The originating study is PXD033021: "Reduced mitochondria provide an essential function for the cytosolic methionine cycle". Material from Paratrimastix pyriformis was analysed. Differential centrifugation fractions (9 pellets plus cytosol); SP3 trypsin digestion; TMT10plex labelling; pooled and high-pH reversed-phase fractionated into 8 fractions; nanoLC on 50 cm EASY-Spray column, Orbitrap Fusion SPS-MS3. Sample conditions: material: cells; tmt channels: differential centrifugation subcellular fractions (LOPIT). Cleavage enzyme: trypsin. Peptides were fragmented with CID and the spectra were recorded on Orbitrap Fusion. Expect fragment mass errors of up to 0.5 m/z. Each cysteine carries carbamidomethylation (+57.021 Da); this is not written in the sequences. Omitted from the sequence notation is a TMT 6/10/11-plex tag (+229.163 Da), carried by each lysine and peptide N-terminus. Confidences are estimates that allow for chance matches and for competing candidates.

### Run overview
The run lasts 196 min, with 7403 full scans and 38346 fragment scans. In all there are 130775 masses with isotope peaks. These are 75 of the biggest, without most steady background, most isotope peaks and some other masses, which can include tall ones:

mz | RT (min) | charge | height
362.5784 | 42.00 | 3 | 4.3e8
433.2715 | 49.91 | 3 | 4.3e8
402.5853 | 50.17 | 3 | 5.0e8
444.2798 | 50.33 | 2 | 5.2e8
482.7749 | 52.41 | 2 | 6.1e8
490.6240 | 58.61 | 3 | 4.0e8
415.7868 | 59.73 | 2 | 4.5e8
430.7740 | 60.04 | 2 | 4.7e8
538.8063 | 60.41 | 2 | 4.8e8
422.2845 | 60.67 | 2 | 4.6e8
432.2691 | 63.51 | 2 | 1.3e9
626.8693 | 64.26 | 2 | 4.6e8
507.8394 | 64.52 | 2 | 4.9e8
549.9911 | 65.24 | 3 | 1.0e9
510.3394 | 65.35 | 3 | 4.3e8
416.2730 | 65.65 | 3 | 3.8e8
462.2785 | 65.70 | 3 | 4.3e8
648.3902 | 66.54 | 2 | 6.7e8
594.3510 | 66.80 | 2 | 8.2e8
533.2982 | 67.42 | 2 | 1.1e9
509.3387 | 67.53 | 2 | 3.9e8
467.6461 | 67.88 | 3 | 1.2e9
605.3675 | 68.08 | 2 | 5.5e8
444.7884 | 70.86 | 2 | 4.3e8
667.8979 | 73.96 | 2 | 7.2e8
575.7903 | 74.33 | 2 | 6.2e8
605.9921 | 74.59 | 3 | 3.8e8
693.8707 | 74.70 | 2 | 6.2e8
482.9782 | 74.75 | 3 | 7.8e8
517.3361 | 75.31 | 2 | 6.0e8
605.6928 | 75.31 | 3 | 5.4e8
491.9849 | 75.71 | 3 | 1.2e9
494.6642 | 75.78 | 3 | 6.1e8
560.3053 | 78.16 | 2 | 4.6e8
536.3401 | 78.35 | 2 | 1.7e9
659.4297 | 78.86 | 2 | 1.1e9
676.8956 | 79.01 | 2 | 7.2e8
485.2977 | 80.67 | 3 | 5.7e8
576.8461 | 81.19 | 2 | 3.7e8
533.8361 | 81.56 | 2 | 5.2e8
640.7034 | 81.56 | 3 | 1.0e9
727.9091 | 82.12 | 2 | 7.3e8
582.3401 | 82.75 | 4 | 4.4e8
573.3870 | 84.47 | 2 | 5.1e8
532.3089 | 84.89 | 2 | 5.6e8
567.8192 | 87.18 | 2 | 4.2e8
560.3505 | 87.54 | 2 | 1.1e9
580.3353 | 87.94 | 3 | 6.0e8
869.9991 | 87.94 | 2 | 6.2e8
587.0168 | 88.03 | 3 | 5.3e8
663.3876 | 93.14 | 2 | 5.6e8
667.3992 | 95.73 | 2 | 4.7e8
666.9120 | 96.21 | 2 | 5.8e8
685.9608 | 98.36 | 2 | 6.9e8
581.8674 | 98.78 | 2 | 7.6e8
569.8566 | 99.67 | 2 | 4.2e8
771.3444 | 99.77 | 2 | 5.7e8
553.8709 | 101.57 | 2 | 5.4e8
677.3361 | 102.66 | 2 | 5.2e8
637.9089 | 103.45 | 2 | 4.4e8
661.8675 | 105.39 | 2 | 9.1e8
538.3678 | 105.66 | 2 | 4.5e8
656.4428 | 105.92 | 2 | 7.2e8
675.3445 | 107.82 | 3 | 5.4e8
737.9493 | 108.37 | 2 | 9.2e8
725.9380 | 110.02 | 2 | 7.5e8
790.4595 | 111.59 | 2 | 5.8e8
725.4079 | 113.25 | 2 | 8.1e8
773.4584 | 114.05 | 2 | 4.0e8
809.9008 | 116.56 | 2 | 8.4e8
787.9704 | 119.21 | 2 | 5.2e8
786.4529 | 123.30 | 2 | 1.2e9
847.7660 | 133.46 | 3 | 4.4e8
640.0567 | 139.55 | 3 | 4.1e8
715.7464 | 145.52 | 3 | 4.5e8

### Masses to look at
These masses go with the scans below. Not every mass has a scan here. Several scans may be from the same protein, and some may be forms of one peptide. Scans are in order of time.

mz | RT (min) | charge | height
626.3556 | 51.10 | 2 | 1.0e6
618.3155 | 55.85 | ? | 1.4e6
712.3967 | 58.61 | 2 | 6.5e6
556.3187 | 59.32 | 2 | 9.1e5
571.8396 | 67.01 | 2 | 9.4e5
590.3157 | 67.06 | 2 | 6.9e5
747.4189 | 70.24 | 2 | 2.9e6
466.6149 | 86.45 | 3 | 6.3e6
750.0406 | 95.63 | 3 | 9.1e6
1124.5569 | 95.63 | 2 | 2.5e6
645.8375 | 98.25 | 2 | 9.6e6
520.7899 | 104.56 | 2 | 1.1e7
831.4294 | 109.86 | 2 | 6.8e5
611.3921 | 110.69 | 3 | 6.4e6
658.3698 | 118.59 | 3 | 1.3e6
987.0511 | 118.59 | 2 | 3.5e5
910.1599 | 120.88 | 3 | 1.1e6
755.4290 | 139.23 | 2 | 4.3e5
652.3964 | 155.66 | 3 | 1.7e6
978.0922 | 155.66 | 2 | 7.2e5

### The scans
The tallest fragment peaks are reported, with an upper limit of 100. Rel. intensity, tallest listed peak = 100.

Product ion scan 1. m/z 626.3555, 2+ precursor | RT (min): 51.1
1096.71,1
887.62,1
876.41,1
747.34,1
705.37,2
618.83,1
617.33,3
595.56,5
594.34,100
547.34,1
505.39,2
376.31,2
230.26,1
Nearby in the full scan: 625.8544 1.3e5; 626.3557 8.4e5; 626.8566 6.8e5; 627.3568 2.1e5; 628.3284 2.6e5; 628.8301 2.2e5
Assigned peaks:
- 376.31: y1 +K
- 505.39: y2 +E
- 547.34: b3 +AM[+15.9949]V
- 747.34: b5 +AE
- 876.41: b6 +E
Peptide: AM[+15.9949]VAEEK (90%)
Source protein: Long-chain primary alcohol dehydrogenase AdhA (PAPYR_3614, A0ABQ8UM26)

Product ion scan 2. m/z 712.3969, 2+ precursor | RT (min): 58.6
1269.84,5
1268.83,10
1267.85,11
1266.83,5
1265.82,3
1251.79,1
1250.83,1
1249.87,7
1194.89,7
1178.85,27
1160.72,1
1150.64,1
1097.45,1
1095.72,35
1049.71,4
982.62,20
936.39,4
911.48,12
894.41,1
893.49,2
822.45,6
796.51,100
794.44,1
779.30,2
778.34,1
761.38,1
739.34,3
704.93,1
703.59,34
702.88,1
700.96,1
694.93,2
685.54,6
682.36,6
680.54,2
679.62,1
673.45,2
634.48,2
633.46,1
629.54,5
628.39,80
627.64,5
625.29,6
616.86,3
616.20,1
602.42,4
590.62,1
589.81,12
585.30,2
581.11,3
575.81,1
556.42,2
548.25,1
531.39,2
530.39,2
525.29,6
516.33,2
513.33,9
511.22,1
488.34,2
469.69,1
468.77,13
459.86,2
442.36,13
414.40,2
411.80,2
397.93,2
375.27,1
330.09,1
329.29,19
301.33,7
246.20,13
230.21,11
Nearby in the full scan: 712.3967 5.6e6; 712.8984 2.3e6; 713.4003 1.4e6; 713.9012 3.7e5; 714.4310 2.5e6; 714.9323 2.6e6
Assigned peaks:
- 246.20: y2 +AR
- 602.42: y5 +NLE
- 739.34: y6 +H
- 796.51: y7 +G
- 911.48: y8 +D
- 982.62: y9 +A
- 1095.72: y10 +L
- 329.29: b1 +V
- 442.36: b2 +L
- 513.33: b3 +A
- 628.39: b4 +D
- 685.54: b5 +G
- 822.45: b6 +H
- 936.39: b7 +N
- 468.77: b7++
- 1049.71: b8 +L
- 1178.85: b9 +E
- 589.81: b9++
- 1249.87: b10 +A
- 301.33: a1
- 703.59: precursor-H2O++
- 629.54: b4 isotope
- 1250.83: b10 isotope
Peptide: VLADGHNLEAR (99%)
Source protein: Long-chain primary alcohol dehydrogenase AdhA (PAPYR_3614, A0ABQ8UM26)

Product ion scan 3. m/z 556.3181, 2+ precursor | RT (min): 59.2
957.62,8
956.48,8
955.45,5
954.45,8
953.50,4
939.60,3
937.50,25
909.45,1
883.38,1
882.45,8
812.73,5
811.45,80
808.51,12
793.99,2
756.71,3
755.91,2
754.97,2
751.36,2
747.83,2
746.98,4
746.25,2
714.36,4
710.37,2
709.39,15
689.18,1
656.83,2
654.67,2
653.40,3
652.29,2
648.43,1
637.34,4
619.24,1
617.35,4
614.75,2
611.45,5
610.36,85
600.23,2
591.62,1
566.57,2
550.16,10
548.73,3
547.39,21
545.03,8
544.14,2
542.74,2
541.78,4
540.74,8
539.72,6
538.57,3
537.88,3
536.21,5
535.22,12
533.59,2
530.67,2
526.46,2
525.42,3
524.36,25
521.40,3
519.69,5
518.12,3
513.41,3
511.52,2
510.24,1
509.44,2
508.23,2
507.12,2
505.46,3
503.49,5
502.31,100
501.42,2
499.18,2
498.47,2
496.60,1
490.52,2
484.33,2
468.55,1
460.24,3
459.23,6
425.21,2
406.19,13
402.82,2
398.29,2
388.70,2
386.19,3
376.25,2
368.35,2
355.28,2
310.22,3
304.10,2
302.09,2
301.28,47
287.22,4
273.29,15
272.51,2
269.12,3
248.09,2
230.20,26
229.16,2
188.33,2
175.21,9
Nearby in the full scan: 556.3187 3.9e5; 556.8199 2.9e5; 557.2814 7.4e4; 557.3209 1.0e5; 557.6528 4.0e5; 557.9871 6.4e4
Assigned peaks:
- 175.21: y1 +R
- 502.31: y4 +VVE
- 617.35: y5 +D
- 714.36: y6 +P
- 811.45: y7 +P
- 406.19: y7++
- 301.28: b1 +A
- 610.36: b4 +PPD
- 709.39: b5 +V
- 808.51: b6 +V
- 937.50: b7 +E
- 287.22: y2-NH3
- 386.19: y3-NH3
- 484.33: y4-H2O
- 273.29: a1
- 547.39: precursor-H2O++
- 503.49: y4 isotope
- 611.45: b4 isotope
- 710.37: b5 isotope
Peptide: APPDVVER (95%)
Source protein: Uncharacterized protein (PAPYR_8652, A0ABQ8UHA8)

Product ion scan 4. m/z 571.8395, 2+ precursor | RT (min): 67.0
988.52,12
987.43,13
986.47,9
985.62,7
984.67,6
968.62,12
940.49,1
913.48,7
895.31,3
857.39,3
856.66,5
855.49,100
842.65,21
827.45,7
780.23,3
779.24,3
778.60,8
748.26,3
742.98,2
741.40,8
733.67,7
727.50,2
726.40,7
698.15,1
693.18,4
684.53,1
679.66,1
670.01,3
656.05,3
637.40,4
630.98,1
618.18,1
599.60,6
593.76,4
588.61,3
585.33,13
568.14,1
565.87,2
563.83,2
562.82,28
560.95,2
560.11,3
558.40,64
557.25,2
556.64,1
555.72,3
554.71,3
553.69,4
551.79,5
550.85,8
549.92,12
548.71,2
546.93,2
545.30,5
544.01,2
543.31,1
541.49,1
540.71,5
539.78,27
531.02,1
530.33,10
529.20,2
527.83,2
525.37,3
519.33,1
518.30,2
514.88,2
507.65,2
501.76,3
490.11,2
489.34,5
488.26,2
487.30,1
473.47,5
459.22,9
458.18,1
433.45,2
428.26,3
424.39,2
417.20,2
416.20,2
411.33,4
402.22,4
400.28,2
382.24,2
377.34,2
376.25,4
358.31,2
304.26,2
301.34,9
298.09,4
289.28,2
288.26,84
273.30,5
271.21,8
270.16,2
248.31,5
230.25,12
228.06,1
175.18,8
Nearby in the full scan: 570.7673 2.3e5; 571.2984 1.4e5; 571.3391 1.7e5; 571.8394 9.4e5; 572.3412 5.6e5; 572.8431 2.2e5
Assigned peaks:
- 175.18: y1 +R
- 288.26: y2 +L
- 488.26: y4 +AE
- 585.33: y5 +P
- 741.40: y7 +GV
- 842.65: y8 +T
- 301.34: b1 +A
- 402.22: b2 +T
- 459.22: b3 +G
- 558.40: b4 +V
- 726.40: b6 +PA
- 855.49: b7 +E
- 968.62: b8 +L
- 271.21: y2-NH3
- 400.28: y3-NH3
- 637.40: b5-H2O
- 273.30: a1
- 530.33: a4
- 562.82: precursor-H2O++
- 727.50: b6 isotope
- 856.66: b7 isotope
Peptide: ATGVPAELR (99%)
Source protein: SET and MYND domain-containing protein (PAPYR_5293, A0ABQ8UHS7)

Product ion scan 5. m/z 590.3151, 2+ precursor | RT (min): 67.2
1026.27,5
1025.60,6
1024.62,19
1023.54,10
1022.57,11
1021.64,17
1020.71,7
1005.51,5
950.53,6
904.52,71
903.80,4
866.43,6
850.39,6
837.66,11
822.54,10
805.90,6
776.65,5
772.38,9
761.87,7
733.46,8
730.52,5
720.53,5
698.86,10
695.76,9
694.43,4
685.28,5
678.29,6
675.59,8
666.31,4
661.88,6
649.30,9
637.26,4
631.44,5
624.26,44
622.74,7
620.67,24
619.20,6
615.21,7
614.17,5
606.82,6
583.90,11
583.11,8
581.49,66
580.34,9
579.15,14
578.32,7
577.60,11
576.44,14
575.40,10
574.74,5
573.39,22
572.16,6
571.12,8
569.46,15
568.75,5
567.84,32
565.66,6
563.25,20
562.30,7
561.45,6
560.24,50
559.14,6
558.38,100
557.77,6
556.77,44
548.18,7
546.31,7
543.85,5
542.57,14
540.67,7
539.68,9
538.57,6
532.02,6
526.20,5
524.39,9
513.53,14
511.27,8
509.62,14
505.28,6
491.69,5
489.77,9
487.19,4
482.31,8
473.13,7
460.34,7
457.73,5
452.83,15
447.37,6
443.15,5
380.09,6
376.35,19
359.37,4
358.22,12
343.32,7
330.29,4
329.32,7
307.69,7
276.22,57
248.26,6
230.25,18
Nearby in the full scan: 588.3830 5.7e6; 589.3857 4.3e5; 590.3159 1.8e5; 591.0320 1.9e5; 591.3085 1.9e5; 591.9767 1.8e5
Assigned peaks:
- 276.22: y2 +TR
- 720.53: y6
- 329.32: b1 +V
- 460.34: b2 +M
- 573.39: b3 +I
- 904.52: b6 +SED
- 1005.51: b7 +T
- 581.49: precursor-H2O++
Peptide: VMISEDTR (45%); another sequence or form (55%)
Source protein: Uncharacterized protein (PAPYR_8652, A0ABQ8UHA8), if the peptide is right

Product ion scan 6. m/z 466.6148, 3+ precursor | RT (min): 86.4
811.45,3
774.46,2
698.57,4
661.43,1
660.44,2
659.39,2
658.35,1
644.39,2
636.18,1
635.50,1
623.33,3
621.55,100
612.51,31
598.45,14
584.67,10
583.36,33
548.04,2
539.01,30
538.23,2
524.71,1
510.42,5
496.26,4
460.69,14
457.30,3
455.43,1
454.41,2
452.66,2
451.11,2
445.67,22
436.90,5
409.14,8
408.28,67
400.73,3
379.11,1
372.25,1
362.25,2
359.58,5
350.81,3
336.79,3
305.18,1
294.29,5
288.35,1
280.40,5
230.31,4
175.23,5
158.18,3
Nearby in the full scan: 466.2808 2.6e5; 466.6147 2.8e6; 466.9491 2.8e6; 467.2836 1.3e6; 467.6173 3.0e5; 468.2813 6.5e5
Assigned peaks:
- 175.23: y1 +R
- 583.36: y5
- 698.57: y6 +D
- 811.45: y7 +L
- 294.29: b1++ +K
- 350.81: b2++ +L
- 408.28: b3++ +D
- 436.90: b4++ +G
- 510.42: b5++ +F
- 539.01: b6++ +G
- 612.51: b7++ +F
- 158.18: y1-NH3
- 460.69: precursor-H2O+++
Peptide: KLDGFGFR (99%)
Source protein: Long-chain primary alcohol dehydrogenase AdhA (PAPYR_3614, A0ABQ8UM26)

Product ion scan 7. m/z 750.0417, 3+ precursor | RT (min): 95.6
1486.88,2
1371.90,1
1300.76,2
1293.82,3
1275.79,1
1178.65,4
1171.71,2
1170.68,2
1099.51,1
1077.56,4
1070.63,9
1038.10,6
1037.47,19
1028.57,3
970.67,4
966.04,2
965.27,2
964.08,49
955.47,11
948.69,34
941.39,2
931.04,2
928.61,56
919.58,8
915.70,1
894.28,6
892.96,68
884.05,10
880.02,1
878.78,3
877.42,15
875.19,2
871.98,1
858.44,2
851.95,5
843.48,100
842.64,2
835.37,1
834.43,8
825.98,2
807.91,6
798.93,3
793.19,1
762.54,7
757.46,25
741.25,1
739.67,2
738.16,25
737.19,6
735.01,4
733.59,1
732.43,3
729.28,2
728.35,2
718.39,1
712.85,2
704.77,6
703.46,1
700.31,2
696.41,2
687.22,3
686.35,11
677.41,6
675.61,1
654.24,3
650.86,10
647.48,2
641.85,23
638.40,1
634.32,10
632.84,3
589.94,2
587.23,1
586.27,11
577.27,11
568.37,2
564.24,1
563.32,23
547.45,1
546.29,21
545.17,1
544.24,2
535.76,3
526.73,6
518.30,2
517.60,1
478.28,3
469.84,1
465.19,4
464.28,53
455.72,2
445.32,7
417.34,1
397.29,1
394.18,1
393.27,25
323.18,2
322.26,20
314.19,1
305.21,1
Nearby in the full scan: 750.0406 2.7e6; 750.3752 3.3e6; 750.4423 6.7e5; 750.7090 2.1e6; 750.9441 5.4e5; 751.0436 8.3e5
Assigned peaks:
- 322.26: y2 +FR
- 393.27: y3 +A
- 464.28: y4 +A
- 563.32: y5 +V
- 634.32: y6 +A
- 762.54: y7 +Q
- 877.42: y8 +D
- 948.69: y9 +A
- 1077.56: y10 +E
- 1178.65: y11 +T
- 589.94: y11++
- 647.48: y12++ +D
- 851.95: y16++
- 445.32: b3 +SGA
- 546.29: b4 +T
- 757.46: b6 +PN
- 955.47: b8 +PT
- 1070.63: b9 +D
- 1171.71: b10 +T
- 586.27: b10++
- 650.86: b11++ +E
- 686.35: b12++ +A
- 807.91: b14++ +DQ
- 843.48: b15++ +A
- 892.96: b16++ +V
- 928.61: b17++ +A
- 964.08: b18++ +A
- 1037.47: b19++ +F
- 577.27: b10-H2O++
- 641.85: b11-H2O++
- 677.41: b12-H2O++
- 735.01: b13-H2O++
- 798.93: b14-H2O++
- 834.43: b15-H2O++
- 884.05: b16-H2O++
- 919.58: b17-H2O++
- 1028.57: b19-H2O++
- 394.18: y3 isotope
- 465.19: y4 isotope
- 547.45: b4 isotope
- 564.24: y5 isotope
Peptide: SGATPNPTDTEADQAVAAFR (99%)
Source protein: Long-chain primary alcohol dehydrogenase AdhA (PAPYR_3614, A0ABQ8UM26)

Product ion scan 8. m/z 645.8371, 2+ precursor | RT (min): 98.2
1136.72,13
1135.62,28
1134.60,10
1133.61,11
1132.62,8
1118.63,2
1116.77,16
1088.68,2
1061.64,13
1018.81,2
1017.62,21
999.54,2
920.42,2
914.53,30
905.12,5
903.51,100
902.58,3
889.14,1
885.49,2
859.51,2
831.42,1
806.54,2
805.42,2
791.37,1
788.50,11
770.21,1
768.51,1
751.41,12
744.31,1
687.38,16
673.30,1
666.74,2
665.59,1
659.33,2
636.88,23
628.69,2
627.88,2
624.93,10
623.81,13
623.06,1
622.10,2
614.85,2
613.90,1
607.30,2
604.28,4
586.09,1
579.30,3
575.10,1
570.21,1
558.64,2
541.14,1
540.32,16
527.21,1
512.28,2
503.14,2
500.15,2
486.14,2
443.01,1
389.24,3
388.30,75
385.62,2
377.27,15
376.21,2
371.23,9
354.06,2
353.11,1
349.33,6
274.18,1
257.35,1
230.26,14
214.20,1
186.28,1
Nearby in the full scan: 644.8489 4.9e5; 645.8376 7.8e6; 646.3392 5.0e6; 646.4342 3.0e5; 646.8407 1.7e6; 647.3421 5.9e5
Assigned peaks:
- 388.30: y3 +NVR
- 604.28: y5 +TD
- 751.41: y6 +F
- 914.53: y7 +Y
- 377.27: b1 +F
- 540.32: b2 +Y
- 687.38: b3 +F
- 788.50: b4 +T
- 903.51: b5 +D
- 1017.62: b6 +N
- 1116.77: b7 +V
- 371.23: y3-NH3
- 885.49: b5-H2O
- 349.33: a1
- 512.28: a2
- 1088.68: a7
- 636.88: precursor-H2O++
- 389.24: y3 isotope
- 541.14: b2 isotope
- 1018.81: b6 isotope
Peptide: FYFTDNVR (99%)
Source protein: Ribose-phosphate pyrophosphokinase 4 (PAPYR_3596, A0ABQ8UP33)

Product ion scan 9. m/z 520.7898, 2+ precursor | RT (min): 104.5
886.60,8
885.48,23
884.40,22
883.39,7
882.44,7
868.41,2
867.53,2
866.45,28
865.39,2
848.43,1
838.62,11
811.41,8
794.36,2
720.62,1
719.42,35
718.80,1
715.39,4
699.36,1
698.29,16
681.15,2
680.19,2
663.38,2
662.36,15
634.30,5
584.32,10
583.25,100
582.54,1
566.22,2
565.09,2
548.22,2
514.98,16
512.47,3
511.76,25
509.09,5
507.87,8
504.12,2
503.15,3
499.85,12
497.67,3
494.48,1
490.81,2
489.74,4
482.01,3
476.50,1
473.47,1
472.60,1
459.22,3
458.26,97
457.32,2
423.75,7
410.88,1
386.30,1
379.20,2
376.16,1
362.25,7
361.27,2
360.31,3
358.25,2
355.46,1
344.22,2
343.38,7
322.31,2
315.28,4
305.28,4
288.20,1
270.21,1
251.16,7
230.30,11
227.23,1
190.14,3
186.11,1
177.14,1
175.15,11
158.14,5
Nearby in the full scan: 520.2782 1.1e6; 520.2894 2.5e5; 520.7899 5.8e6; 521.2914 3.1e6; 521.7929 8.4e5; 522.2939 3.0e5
Against scan 6, the neutral mass is about 357.26 Da lighter. Shared peaks include scan 6's y1, y5 and y6.
Assigned peaks:
- 175.15: y1 +R
- 322.31: y2 +F
- 379.20: y3 +G
- 583.25: y5 +GF
- 698.29: y6 +D
- 343.38: b1 +L
- 458.26: b2 +D
- 662.36: b4 +GF
- 719.42: b5 +G
- 866.45: b6 +F
- 158.14: y1-NH3
- 362.25: y3-NH3
- 315.28: a1
- 511.76: precursor-H2O++
- 459.22: b2 isotope
- 584.32: y5 isotope
- 663.38: b4 isotope
- 699.36: y6 isotope
- 720.62: b5 isotope
- 867.53: b6 isotope
Peptide: LDGFGFR (99%)
Source protein: Long-chain primary alcohol dehydrogenase AdhA (PAPYR_3614, A0ABQ8UM26)

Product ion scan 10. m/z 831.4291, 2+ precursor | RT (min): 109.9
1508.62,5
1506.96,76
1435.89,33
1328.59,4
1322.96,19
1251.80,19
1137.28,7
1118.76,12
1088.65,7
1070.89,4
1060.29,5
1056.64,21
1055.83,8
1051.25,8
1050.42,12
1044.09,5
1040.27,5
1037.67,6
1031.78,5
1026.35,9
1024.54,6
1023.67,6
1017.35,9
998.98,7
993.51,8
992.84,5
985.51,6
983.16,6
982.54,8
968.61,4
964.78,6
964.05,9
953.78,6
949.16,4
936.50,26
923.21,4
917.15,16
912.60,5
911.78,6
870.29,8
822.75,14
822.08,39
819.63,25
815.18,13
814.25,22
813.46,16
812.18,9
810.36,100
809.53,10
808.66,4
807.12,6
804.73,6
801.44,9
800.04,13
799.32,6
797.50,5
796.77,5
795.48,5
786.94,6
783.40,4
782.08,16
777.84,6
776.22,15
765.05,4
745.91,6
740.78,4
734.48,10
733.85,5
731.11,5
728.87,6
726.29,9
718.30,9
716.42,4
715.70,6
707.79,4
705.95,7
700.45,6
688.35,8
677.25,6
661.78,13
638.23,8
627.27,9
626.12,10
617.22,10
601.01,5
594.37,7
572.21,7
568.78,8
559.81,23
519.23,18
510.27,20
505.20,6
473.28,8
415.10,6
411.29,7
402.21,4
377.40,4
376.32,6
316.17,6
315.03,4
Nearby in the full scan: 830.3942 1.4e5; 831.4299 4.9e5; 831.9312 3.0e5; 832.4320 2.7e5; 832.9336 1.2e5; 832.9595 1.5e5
Assigned peaks:
- 411.29: y4
- 1056.64: y10
- 377.40: b1 +F
- 936.50: b6
- 1037.67: b7 +T
- 1251.80: b9 +VD
- 1435.89: b11 +AL
- 1506.96: b12 +A
- 819.63: b5-H2O
- 1118.76: b8-H2O
- 809.53: a5
- 822.08: precursor-H2O++
Peptide: FQTACVTVDALAH (99%)
Source protein: Long-chain primary alcohol dehydrogenase AdhA (PAPYR_3614, A0ABQ8UM26)

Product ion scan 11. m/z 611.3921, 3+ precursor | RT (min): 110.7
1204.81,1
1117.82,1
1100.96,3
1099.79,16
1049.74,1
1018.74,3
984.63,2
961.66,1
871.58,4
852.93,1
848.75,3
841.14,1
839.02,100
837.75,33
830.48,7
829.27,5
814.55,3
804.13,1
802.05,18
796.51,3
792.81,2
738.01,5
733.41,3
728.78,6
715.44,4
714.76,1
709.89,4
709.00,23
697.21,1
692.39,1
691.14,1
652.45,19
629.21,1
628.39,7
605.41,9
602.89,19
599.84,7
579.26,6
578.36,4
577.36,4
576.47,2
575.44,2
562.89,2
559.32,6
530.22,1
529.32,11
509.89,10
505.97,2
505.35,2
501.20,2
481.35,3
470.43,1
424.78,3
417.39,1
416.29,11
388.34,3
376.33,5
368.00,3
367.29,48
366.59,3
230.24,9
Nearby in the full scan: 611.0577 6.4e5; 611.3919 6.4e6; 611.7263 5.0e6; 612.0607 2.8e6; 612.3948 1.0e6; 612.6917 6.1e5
Assigned peaks:
- 376.33: y1 +K
- 367.29: y2++ +K
- 424.78: y3++ +D
- 481.35: y4++ +I
- 1018.74: y5 +G
- 509.89: y5++
- 1117.82: y6 +V
- 559.32: y6++
- 1204.81: y7 +S
- 602.89: y7++
- 652.45: y8++ +V
- 709.00: y9++ +L
- 416.29: b1 +W
- 529.32: b2 +L
- 628.39: b3 +V
- 715.44: b4 +S
- 814.55: b5 +V
- 871.58: b6 +G
- 984.63: b7 +I
- 796.51: b5-H2O
- 388.34: a1
- 1099.79: b8 or y6-H2O
- 605.41: precursor-H2O+++
- 417.39: b1 isotope
- 530.22: b2 isotope
- 629.21: b3 isotope
Peptide: WLVSVGIDKK (99%)
Source protein: Long-chain primary alcohol dehydrogenase AdhA (PAPYR_3614, A0ABQ8UM26)

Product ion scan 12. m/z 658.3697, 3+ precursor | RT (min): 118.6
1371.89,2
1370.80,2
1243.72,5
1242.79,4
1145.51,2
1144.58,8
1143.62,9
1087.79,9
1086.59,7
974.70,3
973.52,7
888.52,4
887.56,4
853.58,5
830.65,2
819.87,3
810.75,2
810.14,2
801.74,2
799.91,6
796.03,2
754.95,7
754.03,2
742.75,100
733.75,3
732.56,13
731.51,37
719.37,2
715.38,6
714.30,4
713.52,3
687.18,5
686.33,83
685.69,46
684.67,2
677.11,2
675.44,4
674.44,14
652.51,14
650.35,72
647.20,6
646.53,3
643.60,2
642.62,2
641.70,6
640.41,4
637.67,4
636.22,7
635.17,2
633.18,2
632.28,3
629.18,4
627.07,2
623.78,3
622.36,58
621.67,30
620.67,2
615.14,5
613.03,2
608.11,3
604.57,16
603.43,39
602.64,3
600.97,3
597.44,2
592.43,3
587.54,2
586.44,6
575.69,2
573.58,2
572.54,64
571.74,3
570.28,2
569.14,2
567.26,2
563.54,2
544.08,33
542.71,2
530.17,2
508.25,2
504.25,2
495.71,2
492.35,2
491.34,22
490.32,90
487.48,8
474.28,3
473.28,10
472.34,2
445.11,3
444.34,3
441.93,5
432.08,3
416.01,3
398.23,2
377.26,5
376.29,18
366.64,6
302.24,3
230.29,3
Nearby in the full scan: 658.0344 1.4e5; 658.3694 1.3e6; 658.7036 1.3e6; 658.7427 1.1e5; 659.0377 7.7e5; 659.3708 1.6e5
Assigned peaks:
- 376.29: y1 +K
- 490.32: y2 +N
- 603.43: y3 +I
- 302.24: y3++
- 674.44: y4 +A
- 731.51: y5 +G
- 830.65: y6 +V
- 887.56: y7 +G
- 444.34: y7++
- 973.52: b6
- 487.48: b6++
- 1086.59: b7 +L
- 544.08: b7++
- 1143.62: b8 +G
- 572.54: b8++
- 1242.79: b9 +V
- 621.67: b9++
- 1370.80: b11 +GA
- 686.33: b11++
- 742.75: b12++ +I
- 472.34: y2-H2O
- 473.28: y2-NH3
- 586.44: y3-NH3
- 650.35: b4 or b10++
- 652.51: precursor-H2O+++
- 377.26: y1 isotope
- 474.28: y2-NH3 isotope
- 491.34: y2 isotope
- 587.54: y3-NH3 isotope
- 604.57: y3 isotope
- 675.44: y4 isotope
- 732.56: y5 isotope
- 974.70: b6 isotope
- 1144.58: b8 isotope
Peptide: YGSICYLGVGAINK (99%)
Source protein: Long-chain primary alcohol dehydrogenase AdhA (PAPYR_3614, A0ABQ8UM26)

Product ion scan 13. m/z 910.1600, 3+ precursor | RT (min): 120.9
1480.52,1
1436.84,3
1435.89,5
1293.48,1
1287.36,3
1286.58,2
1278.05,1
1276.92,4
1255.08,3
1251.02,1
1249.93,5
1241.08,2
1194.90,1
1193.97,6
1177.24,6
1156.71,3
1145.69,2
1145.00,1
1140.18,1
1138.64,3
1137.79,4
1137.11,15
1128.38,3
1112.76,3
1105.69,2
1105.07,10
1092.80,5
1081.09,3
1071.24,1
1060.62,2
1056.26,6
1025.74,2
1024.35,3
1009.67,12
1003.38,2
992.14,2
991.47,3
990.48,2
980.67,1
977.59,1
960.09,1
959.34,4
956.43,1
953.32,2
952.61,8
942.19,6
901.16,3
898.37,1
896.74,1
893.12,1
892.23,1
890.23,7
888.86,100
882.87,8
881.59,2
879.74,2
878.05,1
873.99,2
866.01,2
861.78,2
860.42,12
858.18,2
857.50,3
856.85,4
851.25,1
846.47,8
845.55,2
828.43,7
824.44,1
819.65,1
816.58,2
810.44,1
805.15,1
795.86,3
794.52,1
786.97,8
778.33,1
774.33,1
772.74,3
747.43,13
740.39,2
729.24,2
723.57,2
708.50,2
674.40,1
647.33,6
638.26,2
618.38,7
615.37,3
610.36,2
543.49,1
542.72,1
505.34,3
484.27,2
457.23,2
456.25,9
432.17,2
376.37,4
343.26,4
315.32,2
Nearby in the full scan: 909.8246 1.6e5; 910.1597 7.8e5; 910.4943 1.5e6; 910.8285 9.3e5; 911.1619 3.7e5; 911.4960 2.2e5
Assigned peaks:
- 376.37: y1 +K
- 505.34: y2 +E
- 618.38: y3 +L
- 747.43: y4 +E
- 846.47: y5 +V
- 1009.67: y6 +Y
- 1156.71: y7 +M[+15.9949]
- 647.33: y8++ +H
- 740.39: y10++ +AD
- 888.86: y13++ +PAE
- 1137.11: y19++
- 343.26: b1 +I
- 456.25: b2 +I
- 723.57: b5 +PGL
- 952.61: b8 +TGA
- 1249.93: b11 +PAE
- 1435.89: b13 +AD
- 786.97: b14++ +H
- 860.42: b15++ +M[+15.9949]
- 942.19: b16++ +Y
- 1056.26: b18++ +VE
- 1112.76: b19++ +L
- 1177.24: b20++ +E
- 828.43: y5-H2O
- 315.32: a1
- 457.23: b2 isotope
- 1251.02: b11 isotope
- 1436.84: b13 isotope
Peptide: IIPGLTGAPAEADHM[+15.9949]YVELEK (99%)
Source protein: Long-chain primary alcohol dehydrogenase AdhA (PAPYR_3614, A0ABQ8UM26)

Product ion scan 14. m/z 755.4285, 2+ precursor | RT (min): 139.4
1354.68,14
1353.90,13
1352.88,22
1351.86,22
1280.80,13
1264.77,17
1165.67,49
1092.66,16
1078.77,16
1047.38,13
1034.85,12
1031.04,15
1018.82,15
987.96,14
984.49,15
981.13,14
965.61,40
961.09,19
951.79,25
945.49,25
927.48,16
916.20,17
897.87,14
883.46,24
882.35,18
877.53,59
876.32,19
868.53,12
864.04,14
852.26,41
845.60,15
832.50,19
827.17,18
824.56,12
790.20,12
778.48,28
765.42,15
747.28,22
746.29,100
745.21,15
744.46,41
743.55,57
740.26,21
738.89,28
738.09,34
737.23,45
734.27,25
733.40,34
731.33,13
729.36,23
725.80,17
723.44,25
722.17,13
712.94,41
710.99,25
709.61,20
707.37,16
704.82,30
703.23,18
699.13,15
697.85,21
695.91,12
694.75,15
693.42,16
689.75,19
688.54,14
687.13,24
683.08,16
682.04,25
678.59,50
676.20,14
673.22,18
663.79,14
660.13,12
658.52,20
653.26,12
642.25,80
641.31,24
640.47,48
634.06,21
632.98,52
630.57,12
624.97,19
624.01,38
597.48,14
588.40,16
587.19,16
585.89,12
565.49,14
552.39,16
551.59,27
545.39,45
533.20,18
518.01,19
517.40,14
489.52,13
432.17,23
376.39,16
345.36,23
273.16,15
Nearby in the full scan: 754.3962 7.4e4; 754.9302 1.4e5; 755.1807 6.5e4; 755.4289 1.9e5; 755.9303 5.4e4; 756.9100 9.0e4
Assigned peaks:
- 565.49: y5
- 678.59: y6 +L
- 765.42: y7 +S
- 852.26: y8 +S
- 965.61: y9 +L
- 1078.77: y10 +I
- 1165.67: y11 +S
- 345.36: b1 +D
- 432.17: b2 +S
- 545.39: b3 +I
- 658.52: b4 +L
- 832.50: b6 +SS
- 945.49: b7 +L
- 1092.66: b8 +F
- 1264.77: b10 +TA
- 640.47: b4-H2O
- 927.48: b7-H2O
- 517.40: a3
- 746.29: precursor-H2O++
- 641.31: b4-H2O isotope
Peptide: DSILSSLFTAAR (99%)
Source protein: Uncharacterized protein (PAPYR_5086, A0ABQ8UNF9)

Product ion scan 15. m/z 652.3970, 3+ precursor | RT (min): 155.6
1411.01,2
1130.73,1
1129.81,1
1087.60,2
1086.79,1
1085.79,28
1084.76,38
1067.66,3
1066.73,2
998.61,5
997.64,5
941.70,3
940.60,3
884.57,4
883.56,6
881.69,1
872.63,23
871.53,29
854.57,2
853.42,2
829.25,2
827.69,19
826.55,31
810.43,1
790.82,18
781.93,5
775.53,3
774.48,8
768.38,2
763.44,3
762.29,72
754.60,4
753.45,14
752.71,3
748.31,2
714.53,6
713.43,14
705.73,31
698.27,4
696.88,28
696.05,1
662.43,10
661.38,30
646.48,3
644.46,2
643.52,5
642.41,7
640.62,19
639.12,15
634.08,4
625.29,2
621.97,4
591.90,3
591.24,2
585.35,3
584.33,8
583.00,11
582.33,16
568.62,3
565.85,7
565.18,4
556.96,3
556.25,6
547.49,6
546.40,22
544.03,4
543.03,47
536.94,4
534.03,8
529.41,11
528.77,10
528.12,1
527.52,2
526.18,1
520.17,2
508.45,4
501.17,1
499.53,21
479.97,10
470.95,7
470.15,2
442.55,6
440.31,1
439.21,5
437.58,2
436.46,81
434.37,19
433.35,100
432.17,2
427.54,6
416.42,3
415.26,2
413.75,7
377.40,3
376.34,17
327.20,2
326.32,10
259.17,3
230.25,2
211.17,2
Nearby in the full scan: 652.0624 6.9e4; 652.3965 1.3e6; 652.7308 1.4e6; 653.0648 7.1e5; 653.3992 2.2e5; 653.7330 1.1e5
Assigned peaks:
- 376.34: y1 +K
- 433.35: y2 +G
- 546.40: y3 +L
- 661.38: y4 +D
- 774.48: y5 +I
- 871.53: y6 +P
- 436.46: y6++
- 479.97: y7++ +S
- 508.45: y8++ +G
- 536.94: y9++ +G
- 621.97: y11++ +IG
- 642.41: b3 +WIL
- 713.43: b4 +A
- 826.55: b5 +I
- 883.56: b6 +G
- 940.60: b7 +G
- 997.64: b8 +G
- 1084.76: b9 +S
- 543.03: b9++
- 705.73: b12++ +PID
- 762.29: b13++ +L
- 790.82: b14++ +G
- 854.57: y6-NH3
- 998.61: y8-NH3
- 582.33: b10-H2O++
- 639.12: b11-H2O++
- 499.53: b8++ or y8-H2O++
- 529.41: b2 or y3-NH3
- 696.88: b12-H2O++ or b12-NH3++
- 377.40: y1 isotope
- 434.37: y2 isotope
- 547.49: y3 isotope
- 662.43: y4 isotope
- 714.53: b4 isotope
- 775.53: y5 isotope
- 827.69: b5 isotope
- 884.57: b6 isotope
- 1085.79: b9 isotope
Peptide: WILAIGGGSPIDLGK (99%)
Source protein: Long-chain primary alcohol dehydrogenase AdhA (PAPYR_3614, A0ABQ8UM26)

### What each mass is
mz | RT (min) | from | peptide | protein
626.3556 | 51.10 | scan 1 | AM[+15.9949]VAEEK | Long-chain primary alcohol dehydrogenase AdhA (A0ABQ8UM26)
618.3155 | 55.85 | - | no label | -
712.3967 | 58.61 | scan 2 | VLADGHNLEAR | Long-chain primary alcohol dehydrogenase AdhA (A0ABQ8UM26)
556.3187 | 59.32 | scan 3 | APPDVVER | Uncharacterized protein (A0ABQ8UHA8)
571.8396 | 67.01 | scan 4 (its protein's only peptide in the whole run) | ATGVPAELR | SET and MYND domain-containing protein (A0ABQ8UHS7) (rests on one peptide)
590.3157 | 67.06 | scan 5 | VMISEDTR (only a guess) | Uncharacterized protein (A0ABQ8UHA8), if the peptide is right
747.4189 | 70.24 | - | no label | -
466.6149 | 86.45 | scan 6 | KLDGFGFR | Long-chain primary alcohol dehydrogenase AdhA (A0ABQ8UM26)
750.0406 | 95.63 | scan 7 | SGATPNPTDTEADQAVAAFR | Long-chain primary alcohol dehydrogenase AdhA (A0ABQ8UM26)
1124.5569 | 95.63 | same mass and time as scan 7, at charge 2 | SGATPNPTDTEADQAVAAFR | Long-chain primary alcohol dehydrogenase AdhA (A0ABQ8UM26)
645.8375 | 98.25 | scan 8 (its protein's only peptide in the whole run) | FYFTDNVR | Ribose-phosphate pyrophosphokinase 4 (A0ABQ8UP33) (rests on one peptide)
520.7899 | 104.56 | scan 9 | LDGFGFR | Long-chain primary alcohol dehydrogenase AdhA (A0ABQ8UM26)
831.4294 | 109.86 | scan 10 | FQTACVTVDALAH | Long-chain primary alcohol dehydrogenase AdhA (A0ABQ8UM26)
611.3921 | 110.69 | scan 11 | WLVSVGIDKK | Long-chain primary alcohol dehydrogenase AdhA (A0ABQ8UM26)
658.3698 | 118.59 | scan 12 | YGSICYLGVGAINK | Long-chain primary alcohol dehydrogenase AdhA (A0ABQ8UM26)
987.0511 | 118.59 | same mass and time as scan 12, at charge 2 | YGSICYLGVGAINK | Long-chain primary alcohol dehydrogenase AdhA (A0ABQ8UM26)
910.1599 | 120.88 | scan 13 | IIPGLTGAPAEADHM[+15.9949]YVELEK | Long-chain primary alcohol dehydrogenase AdhA (A0ABQ8UM26)
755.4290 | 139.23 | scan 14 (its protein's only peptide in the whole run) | DSILSSLFTAAR | Uncharacterized protein (A0ABQ8UNF9) (rests on one peptide)
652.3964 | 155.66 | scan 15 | WILAIGGGSPIDLGK | Long-chain primary alcohol dehydrogenase AdhA (A0ABQ8UM26)
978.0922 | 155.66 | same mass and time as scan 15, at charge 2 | WILAIGGGSPIDLGK | Long-chain primary alcohol dehydrogenase AdhA (A0ABQ8UM26)

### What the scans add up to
- Scans 1, 2, 6, 7, 9, 10, 11, 12, 13 and 15: 10 peptides of Long-chain primary alcohol dehydrogenase AdhA (PAPYR_3614, A0ABQ8UM26). These scans cover residues 30-43, 50-56, 92-111, 117-131, 213-225, 257-267 and 335-372 of its 420 residues.